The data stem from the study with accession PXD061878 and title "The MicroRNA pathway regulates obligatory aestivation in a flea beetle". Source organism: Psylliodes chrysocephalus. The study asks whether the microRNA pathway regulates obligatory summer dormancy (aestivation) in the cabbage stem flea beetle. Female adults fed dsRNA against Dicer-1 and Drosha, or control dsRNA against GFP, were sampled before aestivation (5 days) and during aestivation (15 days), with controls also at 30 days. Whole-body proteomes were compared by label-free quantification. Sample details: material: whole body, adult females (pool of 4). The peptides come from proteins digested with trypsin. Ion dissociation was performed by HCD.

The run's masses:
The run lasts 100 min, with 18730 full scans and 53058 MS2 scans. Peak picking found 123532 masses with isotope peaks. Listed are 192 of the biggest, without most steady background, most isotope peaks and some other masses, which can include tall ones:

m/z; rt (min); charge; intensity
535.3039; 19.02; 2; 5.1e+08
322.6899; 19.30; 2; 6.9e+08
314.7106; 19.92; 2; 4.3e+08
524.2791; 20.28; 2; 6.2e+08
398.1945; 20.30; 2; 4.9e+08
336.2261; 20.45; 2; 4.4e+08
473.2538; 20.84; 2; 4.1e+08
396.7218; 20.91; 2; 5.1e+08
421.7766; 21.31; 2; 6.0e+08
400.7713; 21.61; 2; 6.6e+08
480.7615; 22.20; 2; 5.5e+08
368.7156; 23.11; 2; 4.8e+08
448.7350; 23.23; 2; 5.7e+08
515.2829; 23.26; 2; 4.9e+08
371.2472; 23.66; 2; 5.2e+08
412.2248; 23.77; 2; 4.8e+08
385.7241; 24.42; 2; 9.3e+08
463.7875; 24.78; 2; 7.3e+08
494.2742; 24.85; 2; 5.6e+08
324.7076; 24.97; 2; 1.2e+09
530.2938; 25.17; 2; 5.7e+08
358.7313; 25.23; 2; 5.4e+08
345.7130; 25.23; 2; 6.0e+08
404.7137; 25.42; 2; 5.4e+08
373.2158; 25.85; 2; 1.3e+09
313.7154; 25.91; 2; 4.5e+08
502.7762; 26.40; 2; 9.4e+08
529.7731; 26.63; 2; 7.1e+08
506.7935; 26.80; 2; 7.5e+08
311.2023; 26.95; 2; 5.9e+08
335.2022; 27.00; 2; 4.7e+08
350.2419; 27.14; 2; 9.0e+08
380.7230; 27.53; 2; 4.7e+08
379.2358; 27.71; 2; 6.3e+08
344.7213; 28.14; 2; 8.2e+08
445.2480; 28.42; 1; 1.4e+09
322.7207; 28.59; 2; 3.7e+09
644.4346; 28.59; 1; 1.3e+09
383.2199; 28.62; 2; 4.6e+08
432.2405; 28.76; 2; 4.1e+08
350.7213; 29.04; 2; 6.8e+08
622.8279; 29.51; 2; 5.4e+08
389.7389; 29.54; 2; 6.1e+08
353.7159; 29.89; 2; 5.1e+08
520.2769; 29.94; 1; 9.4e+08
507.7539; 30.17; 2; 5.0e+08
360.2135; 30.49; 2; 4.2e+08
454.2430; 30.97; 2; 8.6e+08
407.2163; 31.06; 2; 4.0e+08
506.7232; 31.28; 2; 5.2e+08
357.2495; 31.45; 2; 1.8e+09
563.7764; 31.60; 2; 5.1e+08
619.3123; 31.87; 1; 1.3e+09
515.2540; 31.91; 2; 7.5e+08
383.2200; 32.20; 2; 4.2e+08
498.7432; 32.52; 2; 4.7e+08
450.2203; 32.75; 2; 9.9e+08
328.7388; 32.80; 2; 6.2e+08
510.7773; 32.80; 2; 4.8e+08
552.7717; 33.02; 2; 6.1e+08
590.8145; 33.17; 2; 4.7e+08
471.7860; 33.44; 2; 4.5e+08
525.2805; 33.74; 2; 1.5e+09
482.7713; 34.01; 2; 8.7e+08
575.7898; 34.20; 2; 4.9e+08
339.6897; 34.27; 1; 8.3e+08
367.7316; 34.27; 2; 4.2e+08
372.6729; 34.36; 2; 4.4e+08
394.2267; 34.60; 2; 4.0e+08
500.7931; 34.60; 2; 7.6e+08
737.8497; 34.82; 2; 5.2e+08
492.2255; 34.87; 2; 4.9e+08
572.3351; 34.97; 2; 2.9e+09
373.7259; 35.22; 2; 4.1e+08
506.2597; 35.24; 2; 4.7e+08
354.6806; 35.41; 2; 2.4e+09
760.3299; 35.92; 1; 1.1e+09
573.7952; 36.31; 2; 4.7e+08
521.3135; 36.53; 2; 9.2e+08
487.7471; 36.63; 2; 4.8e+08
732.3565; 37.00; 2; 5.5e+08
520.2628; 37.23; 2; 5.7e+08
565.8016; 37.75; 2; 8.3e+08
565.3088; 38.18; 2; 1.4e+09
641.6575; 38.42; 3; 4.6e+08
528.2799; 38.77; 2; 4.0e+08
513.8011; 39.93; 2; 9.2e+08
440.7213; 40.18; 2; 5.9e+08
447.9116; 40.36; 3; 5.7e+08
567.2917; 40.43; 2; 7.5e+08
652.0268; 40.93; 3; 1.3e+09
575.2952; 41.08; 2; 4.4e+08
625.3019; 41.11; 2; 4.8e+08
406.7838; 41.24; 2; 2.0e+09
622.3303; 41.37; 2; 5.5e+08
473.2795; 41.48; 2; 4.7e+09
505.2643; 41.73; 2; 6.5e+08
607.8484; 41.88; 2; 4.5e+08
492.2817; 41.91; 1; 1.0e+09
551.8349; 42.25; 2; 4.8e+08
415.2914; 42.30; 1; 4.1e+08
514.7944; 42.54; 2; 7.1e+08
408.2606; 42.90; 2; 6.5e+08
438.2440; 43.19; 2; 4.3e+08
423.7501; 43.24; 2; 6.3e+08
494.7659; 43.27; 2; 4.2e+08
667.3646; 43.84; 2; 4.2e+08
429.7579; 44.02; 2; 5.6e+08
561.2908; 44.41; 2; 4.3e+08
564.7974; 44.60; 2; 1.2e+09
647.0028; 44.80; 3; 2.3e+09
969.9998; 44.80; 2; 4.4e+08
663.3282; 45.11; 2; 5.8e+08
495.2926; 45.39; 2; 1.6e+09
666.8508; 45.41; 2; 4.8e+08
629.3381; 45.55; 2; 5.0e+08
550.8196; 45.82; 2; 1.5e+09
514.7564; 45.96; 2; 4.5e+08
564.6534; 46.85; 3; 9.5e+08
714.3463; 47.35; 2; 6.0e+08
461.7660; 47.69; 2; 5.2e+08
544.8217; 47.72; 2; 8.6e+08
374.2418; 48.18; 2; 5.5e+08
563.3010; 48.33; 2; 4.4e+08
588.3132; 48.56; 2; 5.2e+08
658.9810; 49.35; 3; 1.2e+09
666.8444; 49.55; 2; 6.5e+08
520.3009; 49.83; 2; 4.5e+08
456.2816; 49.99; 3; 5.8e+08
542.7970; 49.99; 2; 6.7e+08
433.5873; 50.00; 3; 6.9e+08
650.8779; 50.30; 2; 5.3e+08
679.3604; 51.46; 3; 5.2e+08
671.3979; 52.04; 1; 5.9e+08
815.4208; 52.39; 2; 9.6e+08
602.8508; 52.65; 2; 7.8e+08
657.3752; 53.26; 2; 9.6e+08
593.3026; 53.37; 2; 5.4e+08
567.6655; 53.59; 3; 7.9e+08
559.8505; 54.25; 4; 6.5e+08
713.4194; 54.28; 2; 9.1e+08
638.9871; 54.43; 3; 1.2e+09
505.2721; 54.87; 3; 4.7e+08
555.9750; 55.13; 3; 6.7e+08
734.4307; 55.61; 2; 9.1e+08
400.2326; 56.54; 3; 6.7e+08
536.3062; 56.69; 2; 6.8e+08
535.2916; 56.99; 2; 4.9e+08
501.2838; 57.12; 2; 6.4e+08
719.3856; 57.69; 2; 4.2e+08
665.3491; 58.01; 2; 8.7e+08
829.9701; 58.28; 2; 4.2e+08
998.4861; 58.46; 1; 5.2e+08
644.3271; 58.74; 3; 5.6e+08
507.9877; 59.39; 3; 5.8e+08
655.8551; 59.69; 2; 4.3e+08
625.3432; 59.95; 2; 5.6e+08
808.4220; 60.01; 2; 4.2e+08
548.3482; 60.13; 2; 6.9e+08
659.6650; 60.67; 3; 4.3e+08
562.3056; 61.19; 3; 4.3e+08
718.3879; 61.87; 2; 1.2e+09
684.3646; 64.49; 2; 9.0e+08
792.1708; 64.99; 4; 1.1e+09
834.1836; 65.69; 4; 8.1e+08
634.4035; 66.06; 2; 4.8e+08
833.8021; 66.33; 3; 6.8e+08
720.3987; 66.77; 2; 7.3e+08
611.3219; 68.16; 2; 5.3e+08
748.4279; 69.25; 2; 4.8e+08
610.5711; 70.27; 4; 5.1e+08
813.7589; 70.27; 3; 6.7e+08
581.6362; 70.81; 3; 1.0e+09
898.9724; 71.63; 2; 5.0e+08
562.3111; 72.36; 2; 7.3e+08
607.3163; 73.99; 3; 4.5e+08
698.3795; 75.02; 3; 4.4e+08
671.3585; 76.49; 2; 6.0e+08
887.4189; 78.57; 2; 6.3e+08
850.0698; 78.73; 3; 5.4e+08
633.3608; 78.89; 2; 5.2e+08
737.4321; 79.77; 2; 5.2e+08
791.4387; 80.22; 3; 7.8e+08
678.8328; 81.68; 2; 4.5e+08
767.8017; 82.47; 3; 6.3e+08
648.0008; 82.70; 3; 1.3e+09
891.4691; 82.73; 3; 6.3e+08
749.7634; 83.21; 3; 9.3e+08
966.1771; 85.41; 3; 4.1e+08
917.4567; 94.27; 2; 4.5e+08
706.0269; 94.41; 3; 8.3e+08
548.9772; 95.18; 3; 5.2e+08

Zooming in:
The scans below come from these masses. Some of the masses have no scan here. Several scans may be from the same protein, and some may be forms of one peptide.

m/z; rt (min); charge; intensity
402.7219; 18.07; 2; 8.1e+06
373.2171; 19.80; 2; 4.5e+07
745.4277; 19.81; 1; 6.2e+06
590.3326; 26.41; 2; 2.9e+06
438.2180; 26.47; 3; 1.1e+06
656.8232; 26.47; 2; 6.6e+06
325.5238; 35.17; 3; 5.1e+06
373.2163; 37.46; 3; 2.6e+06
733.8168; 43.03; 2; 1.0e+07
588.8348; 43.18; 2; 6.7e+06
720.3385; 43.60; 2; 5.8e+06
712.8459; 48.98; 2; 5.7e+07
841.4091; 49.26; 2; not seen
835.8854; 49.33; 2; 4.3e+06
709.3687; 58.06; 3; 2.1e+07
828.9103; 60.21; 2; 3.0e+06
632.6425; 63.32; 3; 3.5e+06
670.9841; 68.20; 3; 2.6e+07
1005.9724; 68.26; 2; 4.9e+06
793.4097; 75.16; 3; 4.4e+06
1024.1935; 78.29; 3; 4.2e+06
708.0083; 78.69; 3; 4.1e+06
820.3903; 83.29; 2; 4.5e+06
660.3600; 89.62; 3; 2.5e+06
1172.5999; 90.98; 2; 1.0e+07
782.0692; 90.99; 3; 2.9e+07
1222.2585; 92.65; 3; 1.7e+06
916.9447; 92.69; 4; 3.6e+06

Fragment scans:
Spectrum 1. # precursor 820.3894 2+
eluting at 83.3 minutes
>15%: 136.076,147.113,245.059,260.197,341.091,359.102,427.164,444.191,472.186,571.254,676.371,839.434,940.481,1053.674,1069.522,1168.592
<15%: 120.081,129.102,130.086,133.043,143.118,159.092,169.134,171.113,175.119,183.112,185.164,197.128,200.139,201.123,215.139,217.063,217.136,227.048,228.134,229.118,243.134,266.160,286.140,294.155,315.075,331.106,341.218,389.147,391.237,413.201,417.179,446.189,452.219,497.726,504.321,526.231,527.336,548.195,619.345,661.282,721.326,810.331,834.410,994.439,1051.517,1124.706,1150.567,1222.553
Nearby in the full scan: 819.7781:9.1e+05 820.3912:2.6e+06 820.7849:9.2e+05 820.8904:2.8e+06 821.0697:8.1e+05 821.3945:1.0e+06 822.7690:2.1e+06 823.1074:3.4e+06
Matched peaks: 147.113 y1 +K, 260.197 y2 +I, 391.237 y3 +M, 504.321 y4 +L, 619.345 y5 +D, 676.371 y6 +G, 839.434 y7 +Y, 940.481 y8 +T, 1069.522 y9 +E, 1168.592 y10 +V, 245.059 b2 +C(pyrocam)T, 359.102 b3 +N, 472.186 b4 +I, 571.254 b5 +V, 129.102 y1-H2O, 130.086 y1-NH3, 1051.517 y9-H2O, 227.048 b2-H2O, 341.091 b3-H2O, 217.063 a2, 331.106 a3, 444.191 a4, 200.139 internal NI-CO, 201.123 internal VE-CO, 228.134 internal NI, 229.118 internal VE, 286.140 internal GDL, 417.179 internal GDLM, 136.076 immonium Y
Proposed peptides:
- C(pyrocam)TNIVETYGDLMIK - leaning
Protein: Pulmonary surfactant-associated protein B (PSYICH_LOCUS5570, A0A9P0CT77), if the peptide is right

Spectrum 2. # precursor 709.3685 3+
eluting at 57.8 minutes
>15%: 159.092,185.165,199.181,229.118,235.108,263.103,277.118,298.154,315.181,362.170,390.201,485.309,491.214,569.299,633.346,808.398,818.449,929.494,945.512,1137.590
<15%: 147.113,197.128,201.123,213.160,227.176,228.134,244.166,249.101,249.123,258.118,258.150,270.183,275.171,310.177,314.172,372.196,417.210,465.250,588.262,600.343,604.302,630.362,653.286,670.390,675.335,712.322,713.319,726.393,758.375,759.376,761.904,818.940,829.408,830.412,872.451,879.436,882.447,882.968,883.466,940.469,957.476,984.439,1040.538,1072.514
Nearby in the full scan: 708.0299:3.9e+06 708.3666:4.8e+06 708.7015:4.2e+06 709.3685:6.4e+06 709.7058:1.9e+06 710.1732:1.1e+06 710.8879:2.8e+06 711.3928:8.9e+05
Matched peaks: 147.113 y1 +K, 275.171 y2 +Q, 485.309 y4 +PI, 670.390 y7 +GGA, 872.451 y9 +SD, 1040.538 y11 +PA, 1137.590 y12 +P, 569.299 y12 2+, 633.346 y13 2+ +K, 726.393 y14 2+ +W, 761.904 y15 2+ +A, 818.449 y16 2+ +L, 882.968 y17 2+ +E, 263.103 b2 +DF, 362.170 b3 +V, 491.214 b4 +E, 604.302 b5 +L, 675.335 b6 +A, 235.108 a2, 201.123 internal VE-CO, 229.118 internal VE, 314.172 internal ELA, 315.181 internal WK, 159.092 immonium W, 883.466 y17 2+ iso1
Proposed peptides:
- DFVELAWKPPASDGGAPIQK - leaning

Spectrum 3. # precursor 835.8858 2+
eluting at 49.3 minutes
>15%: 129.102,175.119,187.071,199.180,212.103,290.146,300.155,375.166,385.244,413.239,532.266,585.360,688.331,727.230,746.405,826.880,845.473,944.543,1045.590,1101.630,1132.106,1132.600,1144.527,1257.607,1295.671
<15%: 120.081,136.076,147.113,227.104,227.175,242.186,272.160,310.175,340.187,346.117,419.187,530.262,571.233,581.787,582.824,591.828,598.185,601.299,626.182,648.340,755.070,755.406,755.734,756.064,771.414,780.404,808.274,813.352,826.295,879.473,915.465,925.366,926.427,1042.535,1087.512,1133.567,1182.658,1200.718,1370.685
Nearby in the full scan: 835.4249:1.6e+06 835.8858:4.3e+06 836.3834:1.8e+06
Matched peaks: 175.119 y1 +R, 290.146 y2 +D, 419.187 y3 +E, 746.405 y6 +TIL, 845.473 y7 +V, 944.543 y8 +V, 1045.590 y9 +T, 1182.658 y10 +H, 591.828 y10 2+, 626.182 b5, 727.230 b6 +T, 826.295 b7 +V, 925.366 b8 +V, 582.824 y10-H2O 2+, 598.185 a5, 826.880 prec-H2O 2+
Proposed peptides:
- C(cam)Q(-nh3)GC(cam)HTVVTILEDR - leaning
Protein: Pulmonary surfactant-associated protein B (PSYICH_LOCUS5570, A0A9P0CT77), if the peptide is right

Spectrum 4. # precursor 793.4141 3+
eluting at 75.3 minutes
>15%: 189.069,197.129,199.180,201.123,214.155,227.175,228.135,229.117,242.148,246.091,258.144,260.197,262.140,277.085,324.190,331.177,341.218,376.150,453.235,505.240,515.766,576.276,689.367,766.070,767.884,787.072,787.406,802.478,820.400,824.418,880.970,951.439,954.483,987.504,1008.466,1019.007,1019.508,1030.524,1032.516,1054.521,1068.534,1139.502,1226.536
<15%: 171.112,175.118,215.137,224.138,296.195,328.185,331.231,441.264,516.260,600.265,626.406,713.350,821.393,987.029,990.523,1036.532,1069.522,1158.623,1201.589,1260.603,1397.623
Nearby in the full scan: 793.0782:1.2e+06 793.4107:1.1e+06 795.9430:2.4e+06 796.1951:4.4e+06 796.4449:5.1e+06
Matched peaks: 260.197 y2 +LK, 331.231 y3 +A, 1030.524 y9, 515.766 y9 2+, 1158.623 y10 +K, 767.884 y13 2+ +NDF, 824.418 y14 2+ +L, 880.970 y15 2+ +L, 954.483 y16 2+ +M(ox), 1019.007 y17 2+ +E, 1068.534 y18 2+ +V, 242.148 b2 +QL, 341.218 b3 +V, 1036.532 y18-CH4SO 2+, 224.138 b2-H2O, 324.190 b3-NH3, 453.235 b4-NH3, 600.265 b5-NH3, 713.350 b6-NH3, 1054.521 b9-H2O, 1201.589 b10-H2O, 214.155 a2, 787.072 prec-H2O 3+, 787.406 prec-NH3 3+, 376.150 internal VEM(ox), 505.240 internal NDFK, 1019.508 y17 2+ iso1
Proposed peptides:
- QLVEM(ox)LLNDFKPDEVC(cam)VALK isolated at M+1 - confident
Protein: Pulmonary surfactant-associated protein B (PSYICH_LOCUS5570, A0A9P0CT77)

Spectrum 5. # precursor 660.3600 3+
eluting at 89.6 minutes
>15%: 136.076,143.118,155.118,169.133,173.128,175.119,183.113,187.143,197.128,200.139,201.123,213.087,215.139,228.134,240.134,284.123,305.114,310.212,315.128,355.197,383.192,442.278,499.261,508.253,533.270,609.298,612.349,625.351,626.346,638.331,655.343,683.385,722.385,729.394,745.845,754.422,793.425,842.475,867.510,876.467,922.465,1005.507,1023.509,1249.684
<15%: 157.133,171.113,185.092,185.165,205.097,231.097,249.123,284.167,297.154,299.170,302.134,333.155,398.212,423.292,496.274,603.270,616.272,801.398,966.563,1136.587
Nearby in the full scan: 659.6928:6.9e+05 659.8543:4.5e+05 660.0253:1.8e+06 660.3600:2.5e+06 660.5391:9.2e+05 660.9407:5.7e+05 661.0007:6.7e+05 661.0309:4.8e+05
Matched peaks: 175.119 y1 +R, 508.253 y4 +FAD, 609.298 y5 +T, 722.385 y6 +L, 793.425 y7 +A, 922.465 y8 +E, 1023.509 y9 +T, 1136.587 y10 +I, 1249.684 y11 +L, 625.351 y11 2+, 205.097 b2 +FG, 333.155 b3 +Q, 533.270 b5 +SL, 729.394 b7 +PV, 842.475 b8 +L, 1005.507 y9-H2O, 284.123 internal TEA-H2O, 302.134 internal TEA, 310.212 internal LPV
Proposed peptides:
- FGQSLPVLITEALTFADR isolated at M+1 - confident
Protein: Nucleoporin Nup133/Nup155-like N-terminal domain-containing protein (PSYICH_LOCUS14830, A0A9P0GI77)

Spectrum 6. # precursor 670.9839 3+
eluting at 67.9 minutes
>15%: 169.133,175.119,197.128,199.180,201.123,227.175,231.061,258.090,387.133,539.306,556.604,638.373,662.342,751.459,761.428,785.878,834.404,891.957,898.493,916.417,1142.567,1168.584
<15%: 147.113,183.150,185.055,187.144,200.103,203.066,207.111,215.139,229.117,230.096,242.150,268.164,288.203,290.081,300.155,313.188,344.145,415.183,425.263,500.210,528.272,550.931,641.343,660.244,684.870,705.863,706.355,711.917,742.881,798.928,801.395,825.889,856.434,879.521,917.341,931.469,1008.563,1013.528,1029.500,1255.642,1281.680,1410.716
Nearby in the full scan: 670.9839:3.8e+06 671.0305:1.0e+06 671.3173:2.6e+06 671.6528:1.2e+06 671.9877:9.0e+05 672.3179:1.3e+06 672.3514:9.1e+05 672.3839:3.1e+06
Matched peaks: 175.119 y1 +R, 288.203 y2 +L, 425.263 y3 +H, 539.306 y4 +N, 638.373 y5 +V, 751.459 y6 +L, 879.521 y7 +Q, 1008.563 y8 +E, 1168.584 y9 +C(cam), 1281.680 y10 +L, 641.343 y10 2+, 1410.716 y11 +E, 705.863 y11 2+, 785.878 y12 2+ +C(cam), 834.404 y13 2+ +P, 556.604 y13 3+, 231.061 b2 +DD, 344.145 b3 +L, 825.889 y13-NH3 2+, 203.066 a2, 387.133 internal PC(cam)E, 660.244 internal PC(cam)ELC(cam)
Proposed peptides:
- DDLPC(cam)ELC(cam)EQLVNHLR - confident
Protein: Pulmonary surfactant-associated protein B (PSYICH_LOCUS5570, A0A9P0CT77)

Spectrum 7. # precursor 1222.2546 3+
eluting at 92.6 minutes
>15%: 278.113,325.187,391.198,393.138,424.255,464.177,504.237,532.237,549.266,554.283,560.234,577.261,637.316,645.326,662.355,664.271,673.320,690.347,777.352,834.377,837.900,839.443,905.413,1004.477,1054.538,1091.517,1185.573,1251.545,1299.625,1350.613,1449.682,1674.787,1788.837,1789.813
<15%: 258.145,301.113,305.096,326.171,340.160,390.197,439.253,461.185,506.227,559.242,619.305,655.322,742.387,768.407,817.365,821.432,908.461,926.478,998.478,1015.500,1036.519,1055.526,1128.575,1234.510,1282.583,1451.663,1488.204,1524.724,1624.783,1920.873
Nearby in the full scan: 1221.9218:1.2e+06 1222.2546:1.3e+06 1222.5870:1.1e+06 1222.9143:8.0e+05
Matched peaks: 390.197 y3 +NEK, 504.237 y4 +N, 664.271 y5 +C(cam), 777.352 y6 +L, 834.377 y7 +G, 905.413 y8 +A, 1004.477 y9 +V, 1091.517 y10 +S, 1251.545 y11 +C(cam), 1350.613 y12 +V, 1449.682 y13 +V, 1674.787 y15 +PQ, 837.900 y15 2+, 1788.837 y16 +N, 577.261 b5, 690.347 b6 +I, 1015.500 b9 +PDL, 258.145 y2-H2O, 1234.510 y11-NH3, 560.234 b5-NH3, 673.320 b6-NH3, 998.478 b9-NH3, 549.266 a5, 662.355 a6, 278.113 internal NY, 301.113 internal ADN, 325.187 internal PQV, 326.171 internal IPD, 340.160 internal NPQ, 391.198 internal NYI, 393.138 internal DNY, 424.255 internal PQVV, 439.253 internal IPDL, 464.177 internal ADNY, 506.227 internal DNYI, 554.283 internal PDLID
Proposed peptides:
- IADNYIPDLIDTLASQMNPQVVC(cam)SVAGLC(cam)NNEK isolated at M+2 - leaning
- IADNYIPDLIDTLASQMN(deam)PQVVC(cam)SVAGLC(cam)NNEK isolated at M+1 - doubtful
Deamidation and a 13C precursor both add about 1 Da.
Protein: Pulmonary surfactant-associated protein B (PSYICH_LOCUS5570, A0A9P0CT77)

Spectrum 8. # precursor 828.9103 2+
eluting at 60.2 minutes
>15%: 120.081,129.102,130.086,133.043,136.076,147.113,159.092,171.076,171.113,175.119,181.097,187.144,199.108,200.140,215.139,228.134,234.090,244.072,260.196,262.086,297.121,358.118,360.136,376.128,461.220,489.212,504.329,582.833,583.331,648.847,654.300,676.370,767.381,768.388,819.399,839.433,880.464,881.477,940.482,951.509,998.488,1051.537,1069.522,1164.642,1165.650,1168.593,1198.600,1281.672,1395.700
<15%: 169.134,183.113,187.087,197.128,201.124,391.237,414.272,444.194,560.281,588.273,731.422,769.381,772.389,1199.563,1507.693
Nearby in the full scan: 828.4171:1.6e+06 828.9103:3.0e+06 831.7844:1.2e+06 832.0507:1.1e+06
Matched peaks: 147.113 y1 +K, 260.196 y2 +I, 391.237 y3 +M, 676.370 y6 +GDL, 839.433 y7 +Y, 940.482 y8 +T, 1069.522 y9 +E, 1168.593 y10 +V, 1281.672 y11 +I, 262.086 b2 +C(cam)T, 376.128 b3 +N, 489.212 b4 +I, 129.102 y1-H2O, 130.086 y1-NH3, 244.072 b2-H2O, 358.118 b3-H2O, 133.043 a1, 234.090 a2, 461.220 a4, 200.140 internal NI-CO, 228.134 internal NI, 136.076 immonium Y
Proposed peptides:
- C(cam)TNIVETYGDLMIK - fairly confident
Protein: Pulmonary surfactant-associated protein B (PSYICH_LOCUS5570, A0A9P0CT77)

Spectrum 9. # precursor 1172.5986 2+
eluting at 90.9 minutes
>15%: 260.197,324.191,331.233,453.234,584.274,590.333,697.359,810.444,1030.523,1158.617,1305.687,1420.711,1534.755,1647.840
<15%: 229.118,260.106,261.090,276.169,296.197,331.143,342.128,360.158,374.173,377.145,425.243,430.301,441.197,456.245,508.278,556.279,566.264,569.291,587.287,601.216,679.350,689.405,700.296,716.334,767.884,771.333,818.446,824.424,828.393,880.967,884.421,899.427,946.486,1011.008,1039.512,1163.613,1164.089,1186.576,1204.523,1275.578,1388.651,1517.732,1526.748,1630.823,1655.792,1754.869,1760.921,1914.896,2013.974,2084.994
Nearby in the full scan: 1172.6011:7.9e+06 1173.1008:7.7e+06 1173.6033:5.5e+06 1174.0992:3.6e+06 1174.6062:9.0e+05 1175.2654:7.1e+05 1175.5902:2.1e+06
Matched peaks: 260.197 y2 +LK, 331.233 y3 +A, 430.301 y4 +V, 590.333 y5 +C(cam), 689.405 y6 +V, 818.446 y7 +E, 1030.523 y9 +PD, 1158.617 y10 +K, 1305.687 y11 +F, 1420.711 y12 +D, 1534.755 y13 +N, 767.884 y13 2+, 1647.840 y14 +L, 824.424 y14 2+, 1760.921 y15 +L, 880.967 y15 2+, 946.486 y16 2+ +M, 1011.008 y17 2+ +E, 324.191 b3 +(pyro)-QLV, 453.234 b4 +E, 584.274 b5 +M, 697.359 b6 +L, 810.444 b7 +L, 1039.512 b9 +ND, 1186.576 b10 +F, 1526.748 b13 +KPD, 1655.792 b14 +E, 1754.869 b15 +V, 1914.896 b16 +C(cam), 2013.974 b17 +V, 2084.994 b18 +A, 1517.732 y13-NH3, 1630.823 y14-NH3, 566.264 b5-H2O, 679.350 b6-H2O, 296.197 a3, 556.279 a5, 1164.089 prec-NH3 2+, 229.118 internal VE, 260.106 internal VC(cam), 261.090 internal EM, 276.169 internal FK, 331.143 internal C(cam)VA, 342.128 internal PDE, 360.158 internal VEM, 374.173 internal EML, 377.145 internal NDF, 441.197 internal PDEV, 456.245 internal LLND, 700.296 internal PDEVC(cam)V
Proposed peptides:
- (pyro)-QLVEMLLNDFKPDEVC(cam)VALK - confident
Protein: Pulmonary surfactant-associated protein B (PSYICH_LOCUS5570, A0A9P0CT77)

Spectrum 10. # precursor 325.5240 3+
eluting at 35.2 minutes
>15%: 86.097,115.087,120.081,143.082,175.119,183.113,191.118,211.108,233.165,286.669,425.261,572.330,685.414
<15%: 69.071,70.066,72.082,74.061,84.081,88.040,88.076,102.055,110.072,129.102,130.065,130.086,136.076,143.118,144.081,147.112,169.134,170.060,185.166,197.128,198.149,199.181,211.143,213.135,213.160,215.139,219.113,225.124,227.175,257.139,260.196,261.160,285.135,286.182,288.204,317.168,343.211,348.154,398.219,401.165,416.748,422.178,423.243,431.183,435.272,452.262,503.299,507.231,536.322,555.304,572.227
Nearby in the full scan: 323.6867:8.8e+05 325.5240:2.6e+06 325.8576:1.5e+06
Matched peaks: 175.119 y1 +R, 288.204 y2 +I, 425.261 y3 +H, 213.135 y3 2+, 572.330 y4 +F, 286.669 y4 2+, 685.414 y5 +I, 343.211 y5 2+, 416.748 y6 2+ +F, 452.262 y7 2+ +A, 143.082 b2 +AA, 555.304 y4-NH3, 115.087 a2, 191.118 internal AF-CO, 219.113 internal AF, 233.165 internal FI-CO, 257.139 internal FH-CO, 261.160 internal FI, 285.135 internal FH, 398.219 internal IFH, 86.097 immonium L/I, 110.072 immonium H, 120.081 immonium F
Proposed peptides:
- AAFIFHIR - confident
Protein: Nucleoporin Nup133/Nup155-like N-terminal domain-containing protein (PSYICH_LOCUS14830, A0A9P0GI77)

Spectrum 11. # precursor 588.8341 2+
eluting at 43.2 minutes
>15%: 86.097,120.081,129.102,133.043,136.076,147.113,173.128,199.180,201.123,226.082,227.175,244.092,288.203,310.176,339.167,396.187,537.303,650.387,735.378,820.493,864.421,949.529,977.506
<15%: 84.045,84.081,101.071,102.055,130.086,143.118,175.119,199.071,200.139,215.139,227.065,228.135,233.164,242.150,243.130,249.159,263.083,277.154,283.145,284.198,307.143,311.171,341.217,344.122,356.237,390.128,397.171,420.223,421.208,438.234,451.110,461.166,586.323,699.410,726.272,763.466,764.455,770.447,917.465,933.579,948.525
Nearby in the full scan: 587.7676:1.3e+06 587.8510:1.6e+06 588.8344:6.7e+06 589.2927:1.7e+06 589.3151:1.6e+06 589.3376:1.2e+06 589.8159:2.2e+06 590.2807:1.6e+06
Matched peaks: 147.113 y1 +K, 310.176 y2 +Y, 438.234 y3 +Q, 537.303 y4 +V, 650.387 y5 +I, 763.466 y6 +I, 820.493 y7 +G, 933.579 y8 +L, 244.092 b2 +EN, 129.102 y1-H2O, 130.086 y1-NH3, 420.223 y3-H2O, 421.208 y3-NH3, 226.082 b2-H2O, 227.065 b2-NH3, 339.167 b3-H2O, 396.187 b4-H2O, 397.171 b4-NH3, 102.055 a1, 199.180 internal II-CO, 200.139 internal NL-CO, 227.175 internal II, 228.135 internal NL, 284.198 internal LGI, 341.217 internal IVQ, 84.045 immonium E-H2O, 84.081 immonium K-NH3, 86.097 immonium L/I, 101.071 immonium Q, 136.076 immonium Y
Proposed peptides:
- ENLGIIVQYK - confident
Protein: Arrestin C-terminal-like domain-containing protein (PSYICH_LOCUS14119, A0A9P0GI67)

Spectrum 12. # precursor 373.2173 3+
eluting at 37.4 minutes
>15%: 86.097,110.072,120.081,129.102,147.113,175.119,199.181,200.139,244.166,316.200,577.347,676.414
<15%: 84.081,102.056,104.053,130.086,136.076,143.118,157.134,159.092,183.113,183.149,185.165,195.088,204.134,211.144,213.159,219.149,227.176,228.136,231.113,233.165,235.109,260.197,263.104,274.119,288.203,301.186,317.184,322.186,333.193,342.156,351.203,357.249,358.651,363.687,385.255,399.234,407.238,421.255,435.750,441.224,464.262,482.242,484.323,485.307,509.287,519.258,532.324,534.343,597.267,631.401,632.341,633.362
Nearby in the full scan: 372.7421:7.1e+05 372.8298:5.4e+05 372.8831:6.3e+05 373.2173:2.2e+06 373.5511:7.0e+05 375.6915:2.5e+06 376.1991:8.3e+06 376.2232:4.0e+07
Matched peaks: 175.119 y1 +R, 322.186 y2 +F, 464.262 y4 +AA, 577.347 y5 +L, 676.414 y6 +V, 407.238 y7 2+ +H, 435.750 y8 2+ +G, 509.287 y9 2+ +F, 441.224 b4, 219.149 a2, 342.156 internal FGH, 421.255 internal HVLA, 86.097 immonium L/I, 110.072 immonium H, 120.081 immonium F
Proposed peptides:
- VFGHVLAAFR isolated at M+1 - confident
Protein: Arrestin C-terminal-like domain-containing protein (PSYICH_LOCUS14119, A0A9P0GI67)

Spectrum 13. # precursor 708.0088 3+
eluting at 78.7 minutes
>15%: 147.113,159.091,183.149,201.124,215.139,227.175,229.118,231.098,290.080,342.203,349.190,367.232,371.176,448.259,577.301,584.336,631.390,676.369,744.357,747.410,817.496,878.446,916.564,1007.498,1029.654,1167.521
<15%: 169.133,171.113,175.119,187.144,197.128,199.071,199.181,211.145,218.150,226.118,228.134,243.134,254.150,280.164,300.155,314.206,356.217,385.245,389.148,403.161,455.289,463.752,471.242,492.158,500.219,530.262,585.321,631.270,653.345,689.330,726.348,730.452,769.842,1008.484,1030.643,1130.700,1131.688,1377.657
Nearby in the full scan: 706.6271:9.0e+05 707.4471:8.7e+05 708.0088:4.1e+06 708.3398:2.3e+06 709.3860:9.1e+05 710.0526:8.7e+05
Matched peaks: 147.113 y1 +K, 218.150 y2 +A, 349.190 y3 +M, 448.259 y4 +V, 577.301 y5 +E, 676.369 y6 +V, 747.410 y7 +A, 878.446 y8 +M, 1007.498 y9 +E, 1167.521 y10 +C(cam), 1377.657 y12 +PI, 689.330 y12 2+, 229.118 b2 +VE, 342.203 b3 +I, 455.289 b4 +L, 584.336 b5 +E, 744.357 b6 +C(cam), 726.348 b6-H2O, 201.124 a2, 314.206 a3, 171.113 internal AV, 183.149 internal PI-CO, 199.181 internal IL-CO, 211.145 internal PI, 215.139 internal EI-CO, 227.175 internal IL, 243.134 internal EI, 290.080 internal EC(cam), 300.155 internal AVE, 356.217 internal EIL, 371.176 internal C(cam)PI, 492.158 internal C(cam)EMA, 500.219 internal LEC(cam)P
Proposed peptides:
- VEILEC(cam)PIC(cam)EMAVEVMAK isolated at M+1 - confident
Protein: Pulmonary surfactant-associated protein B (PSYICH_LOCUS5570, A0A9P0CT77)

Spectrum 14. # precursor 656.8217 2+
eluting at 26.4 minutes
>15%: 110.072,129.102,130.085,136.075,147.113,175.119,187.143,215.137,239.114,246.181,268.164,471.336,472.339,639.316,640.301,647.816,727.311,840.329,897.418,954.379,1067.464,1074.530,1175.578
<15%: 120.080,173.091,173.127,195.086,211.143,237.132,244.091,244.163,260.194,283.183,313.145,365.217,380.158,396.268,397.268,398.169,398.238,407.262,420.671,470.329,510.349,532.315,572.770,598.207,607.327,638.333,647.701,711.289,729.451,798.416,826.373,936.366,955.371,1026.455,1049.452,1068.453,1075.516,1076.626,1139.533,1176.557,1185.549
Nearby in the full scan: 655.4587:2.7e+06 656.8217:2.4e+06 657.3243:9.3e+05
Matched peaks: 147.113 y1 +K, 246.181 y2 +V, 1074.530 y9, 1175.578 y10 +T, 239.114 b2 +HT, 598.207 b5 +DDE, 711.289 b6 +I, 840.329 b7 +E, 420.671 b7 2+, 954.379 b8 +N, 1067.464 b9 +I, 129.102 y1-H2O, 130.085 y1-NH3, 936.366 b8-H2O, 1049.452 b9-H2O, 647.816 prec-H2O 2+, 244.091 internal EN, 110.072 immonium H
Proposed peptides:
- HTDDEIENIVK - confident
Protein: Pulmonary surfactant-associated protein B (PSYICH_LOCUS5570, A0A9P0CT77)

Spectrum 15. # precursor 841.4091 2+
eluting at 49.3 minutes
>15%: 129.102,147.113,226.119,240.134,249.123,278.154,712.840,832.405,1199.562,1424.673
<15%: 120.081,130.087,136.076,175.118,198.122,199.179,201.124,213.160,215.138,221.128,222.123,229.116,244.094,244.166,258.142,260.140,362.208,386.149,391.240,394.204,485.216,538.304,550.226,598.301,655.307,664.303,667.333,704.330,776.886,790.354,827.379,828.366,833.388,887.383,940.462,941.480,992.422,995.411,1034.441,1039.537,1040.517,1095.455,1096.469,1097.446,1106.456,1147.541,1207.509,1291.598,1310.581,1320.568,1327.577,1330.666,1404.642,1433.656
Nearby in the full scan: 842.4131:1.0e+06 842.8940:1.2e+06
Matched peaks: 147.113 y1 +K, 278.154 y2 +M, 391.240 y3 +I, 538.304 y4 +F, 827.379 y6 +C(cam)E, 940.462 y7 +L, 1039.537 y8 +V, 1199.562 y9 +C(cam), 664.303 y10 2+ +Q, 1424.673 y11 +P, 712.840 y11 2+, 776.886 y12 2+ +K, 258.142 b2 +EK, 1291.598 b10, 1404.642 b11 +I, 129.102 y1-H2O, 130.087 y1-NH3, 260.140 y2-H2O, 1310.581 y10-NH3, 655.307 y10-H2O 2+, 704.330 y11-NH3 2+, 240.134 b2-H2O, 832.405 prec-H2O 2+, 198.122 internal PQ-CO, 213.160 internal VL, 226.119 internal PQ, 386.149 internal PQC(cam), 485.216 internal PQC(cam)V, 598.301 internal PQC(cam)VL, 120.081 immonium F
Proposed peptides:
- EKPQC(cam)VLC(cam)EFIMK - confident
Protein: Pulmonary surfactant-associated protein B (PSYICH_LOCUS5570, A0A9P0CT77)

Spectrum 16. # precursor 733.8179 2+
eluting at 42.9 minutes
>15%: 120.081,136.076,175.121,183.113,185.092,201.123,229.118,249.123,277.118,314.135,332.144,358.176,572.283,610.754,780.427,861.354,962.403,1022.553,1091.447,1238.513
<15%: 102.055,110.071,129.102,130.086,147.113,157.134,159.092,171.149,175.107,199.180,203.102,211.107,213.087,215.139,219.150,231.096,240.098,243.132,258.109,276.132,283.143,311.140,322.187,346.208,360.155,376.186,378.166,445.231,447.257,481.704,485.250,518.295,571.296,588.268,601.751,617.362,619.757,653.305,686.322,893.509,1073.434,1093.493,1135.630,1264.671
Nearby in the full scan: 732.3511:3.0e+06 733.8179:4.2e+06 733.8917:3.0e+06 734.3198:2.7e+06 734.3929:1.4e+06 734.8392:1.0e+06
Matched peaks: 175.121 y1 +R, 322.187 y2 +F, 485.250 y3 +Y, 572.283 y4 +S, 861.354 y6 +EC(cam), 962.403 y7 +T, 481.704 y7 2+, 1091.447 y8 +E, 1238.513 y9 +F, 619.757 y9 2+, 229.118 b2 +EV, 376.186 b3 +F, 1073.434 y8-H2O, 610.754 y9-H2O 2+, 211.107 b2-H2O, 358.176 b3-H2O, 588.268 b5-H2O, 102.055 a1, 201.123 a2, 203.102 internal ET-CO, 213.087 internal ET-H2O, 231.096 internal ET, 249.123 internal FE-CO, 277.118 internal FE, 283.143 internal YF-CO, 311.140 internal YF, 360.155 internal FET-H2O, 378.166 internal FET, 120.081 immonium F, 136.076 immonium Y
Proposed peptides:
- EVFETEC(cam)SYFR - confident
Protein: Pulmonary surfactant-associated protein B (PSYICH_LOCUS5570, A0A9P0CT77)

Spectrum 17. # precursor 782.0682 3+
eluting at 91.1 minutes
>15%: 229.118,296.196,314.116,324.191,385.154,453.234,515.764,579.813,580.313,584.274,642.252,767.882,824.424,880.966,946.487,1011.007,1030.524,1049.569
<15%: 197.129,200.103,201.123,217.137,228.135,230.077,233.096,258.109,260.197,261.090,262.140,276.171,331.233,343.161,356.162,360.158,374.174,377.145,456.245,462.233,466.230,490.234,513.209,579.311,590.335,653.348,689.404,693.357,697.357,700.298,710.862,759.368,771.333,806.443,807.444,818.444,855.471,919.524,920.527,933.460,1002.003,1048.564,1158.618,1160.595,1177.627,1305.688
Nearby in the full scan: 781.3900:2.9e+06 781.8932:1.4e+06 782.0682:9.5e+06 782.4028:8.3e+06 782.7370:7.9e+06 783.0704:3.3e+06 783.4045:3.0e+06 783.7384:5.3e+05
The same neutral mass as scan 9, at another charge and at about the same time. Shared peaks include that scan's y9, y10, y11, y13 2+, y14 2+, y15 2+, y16 2+ and y17 2+.
Matched peaks: 260.197 y2 +LK, 331.233 y3 +A, 590.335 y5 +C(cam)V, 689.404 y6 +V, 818.444 y7 +E, 1030.524 y9 +PD, 515.764 y9 2+, 1158.618 y10 +K, 579.813 y10 2+, 1305.688 y11 +F, 653.348 y11 2+, 710.862 y12 2+ +D, 767.882 y13 2+ +N, 824.424 y14 2+ +L, 880.966 y15 2+ +L, 946.487 y16 2+ +M, 1011.007 y17 2+ +E, 324.191 b3 +(pyro)-QLV, 453.234 b4 +E, 584.274 b5 +M, 697.357 b6 +L, 759.368 y13-NH3 2+, 1002.003 y17-H2O 2+, 197.129 a2, 296.196 a3, 201.123 internal VE-CO, 228.135 internal LN, 229.118 internal VE, 230.077 internal ND, 233.096 internal EM-CO, 261.090 internal EM, 276.171 internal FK, 343.161 internal LND, 356.162 internal EML-H2O, 360.158 internal VEM, 374.174 internal EML, 377.145 internal NDF, 456.245 internal LLND, 700.298 internal PDEVC(cam)V, 580.313 y10 2+ iso1
Proposed peptides:
- (pyro)-QLVEMLLNDFKPDEVC(cam)VALK - confident
Protein: Pulmonary surfactant-associated protein B (PSYICH_LOCUS5570, A0A9P0CT77)

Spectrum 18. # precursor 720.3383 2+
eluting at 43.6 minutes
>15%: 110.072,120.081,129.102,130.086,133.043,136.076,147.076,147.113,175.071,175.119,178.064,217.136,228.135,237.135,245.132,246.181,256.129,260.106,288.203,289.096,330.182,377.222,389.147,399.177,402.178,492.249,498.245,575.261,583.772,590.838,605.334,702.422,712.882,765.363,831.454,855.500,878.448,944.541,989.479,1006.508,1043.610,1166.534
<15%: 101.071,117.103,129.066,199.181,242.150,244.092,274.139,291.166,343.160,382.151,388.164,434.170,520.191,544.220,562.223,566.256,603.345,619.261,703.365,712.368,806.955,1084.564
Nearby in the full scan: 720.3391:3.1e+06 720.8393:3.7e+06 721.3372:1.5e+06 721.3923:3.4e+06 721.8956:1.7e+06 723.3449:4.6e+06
Matched peaks: 147.113 y1 +K, 246.181 y2 +V, 377.222 y3 +M, 492.249 y4 +D, 605.334 y5 +L, 765.363 y6 +C(cam), 878.448 y7 +I, 1006.508 y8 +Q, 1166.534 y9 +C(cam), 583.772 y9 2+, 175.071 b2 +SS, 274.139 b3 +V, 434.170 b4 +C(cam), 562.223 b5 +Q, 129.102 y1-H2O, 130.086 y1-NH3, 989.479 y8-NH3, 575.261 y9-NH3 2+, 256.129 b3-H2O, 544.220 b5-H2O, 147.076 a2, 242.150 internal QI, 260.106 internal VC(cam), 289.096 internal C(cam)Q, 388.164 internal VC(cam)Q, 389.147 internal C(cam)LD, 402.178 internal C(cam)QI, 520.191 internal C(cam)LDM, 101.071 immonium Q, 133.043 immonium C(cam)
Proposed peptides:
- SSVC(cam)QIC(cam)LDMVK - confident
Protein: Pulmonary surfactant-associated protein B (PSYICH_LOCUS5570, A0A9P0CT77)

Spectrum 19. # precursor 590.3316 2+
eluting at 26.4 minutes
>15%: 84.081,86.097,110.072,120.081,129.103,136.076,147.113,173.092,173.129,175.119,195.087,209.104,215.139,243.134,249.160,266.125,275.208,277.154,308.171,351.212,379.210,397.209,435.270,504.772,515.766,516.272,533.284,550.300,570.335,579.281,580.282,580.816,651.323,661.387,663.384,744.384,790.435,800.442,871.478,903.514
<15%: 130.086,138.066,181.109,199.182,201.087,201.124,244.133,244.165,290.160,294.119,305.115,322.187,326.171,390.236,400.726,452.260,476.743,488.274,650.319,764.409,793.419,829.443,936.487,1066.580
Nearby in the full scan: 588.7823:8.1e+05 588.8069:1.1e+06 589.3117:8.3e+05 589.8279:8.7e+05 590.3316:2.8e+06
Matched peaks: 147.113 y1 +K, 275.208 y2 +K, 661.387 y6, 903.514 y8 +LE, 452.260 y8 2+, 1066.580 y9 +Y, 277.154 b2 +LY, 390.236 b3 +L, 790.435 b7, 129.103 y1-H2O, 130.086 y1-NH3, 249.160 a2, 84.081 immonium K-NH3, 86.097 immonium L/I, 136.076 immonium Y
Proposed peptides:
- LYLEASLDKK - fairly confident
Protein: Arrestin C-terminal-like domain-containing protein (PSYICH_LOCUS14119, A0A9P0GI67)
Likely co-fragmented peptide: IGHAHLDLFR [z=2] - 175.119 y1, 308.171 b3, 322.187 y2, 379.210 b4, 435.270 y3, 550.300 y4, 663.384 y5, 744.384 b7, 800.442 y6, 871.478 y7

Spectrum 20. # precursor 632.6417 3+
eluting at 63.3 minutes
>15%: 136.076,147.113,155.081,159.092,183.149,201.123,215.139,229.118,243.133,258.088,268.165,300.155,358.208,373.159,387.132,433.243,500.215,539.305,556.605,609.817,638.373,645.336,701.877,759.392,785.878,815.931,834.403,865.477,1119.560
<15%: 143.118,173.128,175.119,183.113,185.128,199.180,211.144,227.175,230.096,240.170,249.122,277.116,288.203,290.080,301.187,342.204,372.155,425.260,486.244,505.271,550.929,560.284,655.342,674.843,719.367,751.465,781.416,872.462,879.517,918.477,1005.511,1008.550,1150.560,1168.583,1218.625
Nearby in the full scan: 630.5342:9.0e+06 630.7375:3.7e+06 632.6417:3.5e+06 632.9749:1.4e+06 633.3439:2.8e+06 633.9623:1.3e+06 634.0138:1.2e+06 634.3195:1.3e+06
Relative to scan 6, the neutral mass is about 115.03 Da lighter. The peaks in common include scan 6's y4, y5, y7, y8, y9, y12 2+, y13 2+ and y13 3+. Shifted by that mass: scan 6's b3 to 229.118 (b2 here).
Matched peaks: 175.119 y1 +R, 288.203 y2 +L, 425.260 y3 +H, 539.305 y4 +N, 638.373 y5 +V, 879.517 y7 +QL, 1008.550 y8 +E, 1168.583 y9 +C(cam), 785.878 y12 2+ +C(cam)EL, 834.403 y13 2+ +P, 556.605 y13 3+, 229.118 b2 +DL, 201.123 a2, 387.132 internal PC(cam)E, 500.215 internal LPC(cam)E
Proposed peptides:
- DLPC(cam)ELC(cam)EQLVNHLR - confident
Protein: Pulmonary surfactant-associated protein B (PSYICH_LOCUS5570, A0A9P0CT77)

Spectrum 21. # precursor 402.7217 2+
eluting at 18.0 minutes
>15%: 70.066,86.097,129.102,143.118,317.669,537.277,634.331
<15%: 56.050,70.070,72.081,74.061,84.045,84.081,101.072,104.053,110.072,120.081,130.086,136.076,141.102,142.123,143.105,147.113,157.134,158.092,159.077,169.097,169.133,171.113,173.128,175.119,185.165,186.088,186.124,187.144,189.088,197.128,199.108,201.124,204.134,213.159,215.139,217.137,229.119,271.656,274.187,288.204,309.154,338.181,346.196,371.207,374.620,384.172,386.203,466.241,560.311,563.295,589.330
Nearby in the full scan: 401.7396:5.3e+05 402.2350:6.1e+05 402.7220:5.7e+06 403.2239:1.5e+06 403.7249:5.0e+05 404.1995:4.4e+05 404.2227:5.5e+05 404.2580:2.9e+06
Matched peaks: 175.119 y1 +R, 338.181 y2 +Y, 466.241 y3 +Q, 537.277 y4 +A, 634.331 y5 +P, 317.669 y5 2+, 171.113 b2 +GL, 158.092 y1-NH3, 309.154 y5-NH3 2+, 143.118 a2, 141.102 internal PA-CO, 169.097 internal PA, 70.066 immonium P, 84.045 immonium Q-NH3, 86.097 immonium L/I, 101.072 immonium Q, 136.076 immonium Y
Proposed peptides:
- GLPAQYR - leaning
Protein: Pulmonary surfactant-associated protein B (PSYICH_LOCUS5570, A0A9P0CT77), if the peptide is right

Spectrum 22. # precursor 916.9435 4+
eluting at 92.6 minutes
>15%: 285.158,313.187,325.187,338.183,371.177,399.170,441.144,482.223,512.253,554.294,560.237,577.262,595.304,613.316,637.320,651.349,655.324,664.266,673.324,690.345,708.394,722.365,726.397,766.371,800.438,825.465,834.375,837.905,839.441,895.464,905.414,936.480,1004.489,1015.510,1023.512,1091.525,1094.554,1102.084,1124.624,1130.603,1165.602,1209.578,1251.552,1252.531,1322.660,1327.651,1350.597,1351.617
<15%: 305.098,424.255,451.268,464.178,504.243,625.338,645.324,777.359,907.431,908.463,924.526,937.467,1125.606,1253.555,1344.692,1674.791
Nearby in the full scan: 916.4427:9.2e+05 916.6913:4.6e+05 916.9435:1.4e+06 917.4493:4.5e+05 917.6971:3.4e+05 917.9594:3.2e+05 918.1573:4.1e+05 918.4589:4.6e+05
Matched peaks: 504.243 y4, 664.266 y5 +C(cam), 777.359 y6 +L, 834.375 y7 +G, 905.414 y8 +A, 1004.489 y9 +V, 1091.525 y10 +S, 1251.552 y11 +C(cam), 1350.597 y12 +V, 1674.791 y15 +PQV, 837.905 y15 2+, 577.262 b5, 690.345 b6 +I, 1015.510 b9 +PDL, 1344.692 b12 +IDT, 560.237 b5-NH3, 673.324 b6-NH3, 1327.651 b12-NH3, 325.187 internal PQV, 424.255 internal PQVV, 464.178 internal ADNY
Proposed peptides:
- IADNYIPDLIDTLASQMNPQVVC(cam)SVAGLC(cam)NNEK isolated at M+2 - leaning
- IADNYIPDLIDTLASQMN(deam)PQVVC(cam)SVAGLC(cam)NNEK isolated at M+1 - doubtful
Deamidation and a 13C precursor both add about 1 Da.
Protein: Pulmonary surfactant-associated protein B (PSYICH_LOCUS5570, A0A9P0CT77)

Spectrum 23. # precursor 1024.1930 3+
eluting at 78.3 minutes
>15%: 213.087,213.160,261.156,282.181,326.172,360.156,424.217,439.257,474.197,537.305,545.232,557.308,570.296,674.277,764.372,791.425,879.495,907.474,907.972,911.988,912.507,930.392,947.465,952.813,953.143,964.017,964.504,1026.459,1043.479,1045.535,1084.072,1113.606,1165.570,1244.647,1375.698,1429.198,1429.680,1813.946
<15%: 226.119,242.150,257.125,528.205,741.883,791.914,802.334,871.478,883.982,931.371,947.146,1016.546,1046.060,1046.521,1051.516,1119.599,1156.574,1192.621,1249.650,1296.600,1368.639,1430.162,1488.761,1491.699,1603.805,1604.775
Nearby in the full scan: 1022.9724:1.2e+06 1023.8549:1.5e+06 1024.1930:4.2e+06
Matched peaks: 261.156 y2 +NK, 424.217 y3 +Y, 537.305 y4 +L, 879.495 y7 +TQI, 1016.546 y8 +H, 1113.606 y9 +P, 557.308 y9 2+, 1244.647 y10 +M, 1375.698 y11 +M, 1488.761 y12 +L, 1603.805 y13 +D, 1813.946 y15 +PI, 907.474 y15 2+, 964.017 y16 2+ +L, 952.813 y24 3+, 213.160 b2 +VL, 326.172 internal LPD, 360.156 internal PDF, 439.257 internal LPID, 474.197 internal PDFN, 545.232 internal PDFNA, 570.296 internal PIDLM, 674.277 internal PDFNAE, 907.972 y15 2+ iso1, 953.143 y24 3+ iso1
Proposed peptides:
- VLPDFNAEQQLPIDLMMPHTQILYNK isolated at M+2 - leaning
- VLPDFN(deam)AEQQLPIDLMMPHTQILYNK isolated at M+1 - doubtful
- VLPDFNAEQ(deam)QLPIDLMMPHTQILYNK isolated at M+1 - doubtful
- VLPDFNAEQQ(deam)LPIDLMMPHTQILYNK isolated at M+1 - doubtful
Deamidation and a 13C precursor both add about 1 Da.
Protein: Pulmonary surfactant-associated protein B (PSYICH_LOCUS5570, A0A9P0CT77)

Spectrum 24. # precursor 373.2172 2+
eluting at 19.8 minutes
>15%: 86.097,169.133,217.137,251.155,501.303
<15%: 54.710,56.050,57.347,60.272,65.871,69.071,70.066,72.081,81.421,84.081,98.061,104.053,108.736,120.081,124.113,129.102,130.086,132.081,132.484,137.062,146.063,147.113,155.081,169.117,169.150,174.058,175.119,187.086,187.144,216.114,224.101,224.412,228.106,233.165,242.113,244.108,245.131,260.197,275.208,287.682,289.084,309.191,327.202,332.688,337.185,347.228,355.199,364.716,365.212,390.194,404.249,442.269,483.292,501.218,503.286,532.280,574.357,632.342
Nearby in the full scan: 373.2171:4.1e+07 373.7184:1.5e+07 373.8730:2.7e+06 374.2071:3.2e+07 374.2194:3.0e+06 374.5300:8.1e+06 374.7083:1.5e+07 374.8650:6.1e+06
Matched peaks: 147.113 y1 +K, 260.197 y2 +I, 347.228 y3 +S, 404.249 y4 +G, 501.303 y5 +P, 251.155 y5 2+, 632.342 y6 +M, 245.131 b2 +IM, 129.102 y1-H2O, 130.086 y1-NH3, 483.292 y5-H2O, 217.137 a2, 155.081 internal PG, 224.101 internal PGS-H2O, 242.113 internal PGS, 355.199 internal PGSI, 70.066 immonium P, 84.081 immonium K-NH3, 86.097 immonium L/I, 104.053 immonium M
Proposed peptides:
- IMPGSIK - confident
Protein: Pulmonary surfactant-associated protein B (PSYICH_LOCUS5570, A0A9P0CT77)

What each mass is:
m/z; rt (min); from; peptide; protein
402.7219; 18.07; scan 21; GLPAQYR (uncertain); Pulmonary surfactant-associated protein B (A0A9P0CT77), if the peptide is right
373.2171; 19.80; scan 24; IMPGSIK; Pulmonary surfactant-associated protein B (A0A9P0CT77)
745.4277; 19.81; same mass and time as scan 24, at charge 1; IMPGSIK; Pulmonary surfactant-associated protein B (A0A9P0CT77)
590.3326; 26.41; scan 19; LYLEASLDKK; Arrestin C-terminal-like domain-containing protein (A0A9P0GI67)
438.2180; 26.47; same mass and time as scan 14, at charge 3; HTDDEIENIVK; Pulmonary surfactant-associated protein B (A0A9P0CT77)
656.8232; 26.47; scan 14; HTDDEIENIVK; Pulmonary surfactant-associated protein B (A0A9P0CT77)
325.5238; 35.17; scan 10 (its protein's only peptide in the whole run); AAFIFHIR; Nucleoporin Nup133/Nup155-like N-terminal domain-containing protein (A0A9P0GI77) (rests on one peptide)
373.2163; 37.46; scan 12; VFGHVLAAFR isolated at M+1; Arrestin C-terminal-like domain-containing protein (A0A9P0GI67)
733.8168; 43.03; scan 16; EVFETEC(cam)SYFR; Pulmonary surfactant-associated protein B (A0A9P0CT77)
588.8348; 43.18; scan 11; ENLGIIVQYK; Arrestin C-terminal-like domain-containing protein (A0A9P0GI67)
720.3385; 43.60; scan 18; SSVC(cam)QIC(cam)LDMVK; Pulmonary surfactant-associated protein B (A0A9P0CT77)
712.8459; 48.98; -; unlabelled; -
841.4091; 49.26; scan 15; EKPQC(cam)VLC(cam)EFIMK; Pulmonary surfactant-associated protein B (A0A9P0CT77)
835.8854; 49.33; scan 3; C(cam)Q(-nh3)GC(cam)HTVVTILEDR (uncertain); Pulmonary surfactant-associated protein B (A0A9P0CT77), if the peptide is right
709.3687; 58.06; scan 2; DFVELAWKPPASDGGAPIQK (uncertain); -
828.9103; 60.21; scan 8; C(cam)TNIVETYGDLMIK; Pulmonary surfactant-associated protein B (A0A9P0CT77)
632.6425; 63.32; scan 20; DLPC(cam)ELC(cam)EQLVNHLR; Pulmonary surfactant-associated protein B (A0A9P0CT77)
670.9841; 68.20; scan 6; DDLPC(cam)ELC(cam)EQLVNHLR; Pulmonary surfactant-associated protein B (A0A9P0CT77)
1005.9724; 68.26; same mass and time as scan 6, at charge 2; DDLPC(cam)ELC(cam)EQLVNHLR; Pulmonary surfactant-associated protein B (A0A9P0CT77)
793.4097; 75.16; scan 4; QLVEM(ox)LLNDFKPDEVC(cam)VALK isolated at M+1; Pulmonary surfactant-associated protein B (A0A9P0CT77)
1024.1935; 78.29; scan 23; VLPDFNAEQQLPIDLMMPHTQILYNK isolated at M+2 (uncertain); Pulmonary surfactant-associated protein B (A0A9P0CT77)
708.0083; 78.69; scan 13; VEILEC(cam)PIC(cam)EMAVEVMAK isolated at M+1; Pulmonary surfactant-associated protein B (A0A9P0CT77)
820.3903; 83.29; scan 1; C(pyrocam)TNIVETYGDLMIK (uncertain); Pulmonary surfactant-associated protein B (A0A9P0CT77), if the peptide is right
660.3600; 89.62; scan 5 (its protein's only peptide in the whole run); FGQSLPVLITEALTFADR isolated at M+1; Nucleoporin Nup133/Nup155-like N-terminal domain-containing protein (A0A9P0GI77) (rests on one peptide)
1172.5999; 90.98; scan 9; (pyro)-QLVEMLLNDFKPDEVC(cam)VALK; Pulmonary surfactant-associated protein B (A0A9P0CT77)
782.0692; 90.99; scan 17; (pyro)-QLVEMLLNDFKPDEVC(cam)VALK; Pulmonary surfactant-associated protein B (A0A9P0CT77)
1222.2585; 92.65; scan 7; IADNYIPDLIDTLASQMNPQVVC(cam)SVAGLC(cam)NNEK isolated at M+2 (uncertain); Pulmonary surfactant-associated protein B (A0A9P0CT77)
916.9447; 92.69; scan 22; IADNYIPDLIDTLASQMNPQVVC(cam)SVAGLC(cam)NNEK isolated at M+2 (uncertain); Pulmonary surfactant-associated protein B (A0A9P0CT77)

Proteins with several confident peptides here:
- Scans 4, 6, 7, 8, 9, 13, 14, 15, 16, 17, 18, 20, 22, 23 and 24: 12 peptides of Pulmonary surfactant-associated protein B (PSYICH_LOCUS5570, A0A9P0CT77). These scans cover residues 77-88, 105-115, 126-158, 282-297, 409-434, 582-601, 649-661, 671-681, 686-692, 735-752 and 782-795 of its 823 residues. Scans 1, 3 and 21 may belong here too.
- Scans 5 and 10: 2 peptides of Nucleoporin Nup133/Nup155-like N-terminal domain-containing protein (PSYICH_LOCUS14830, A0A9P0GI77). These scans cover residues 63-80 and 518-525 of its 1148 residues.
- Scans 11, 12 and 19: 3 peptides of Arrestin C-terminal-like domain-containing protein (PSYICH_LOCUS14119, A0A9P0GI67). These scans cover residues 57-66, 203-212 and 321-330 of its 415 residues.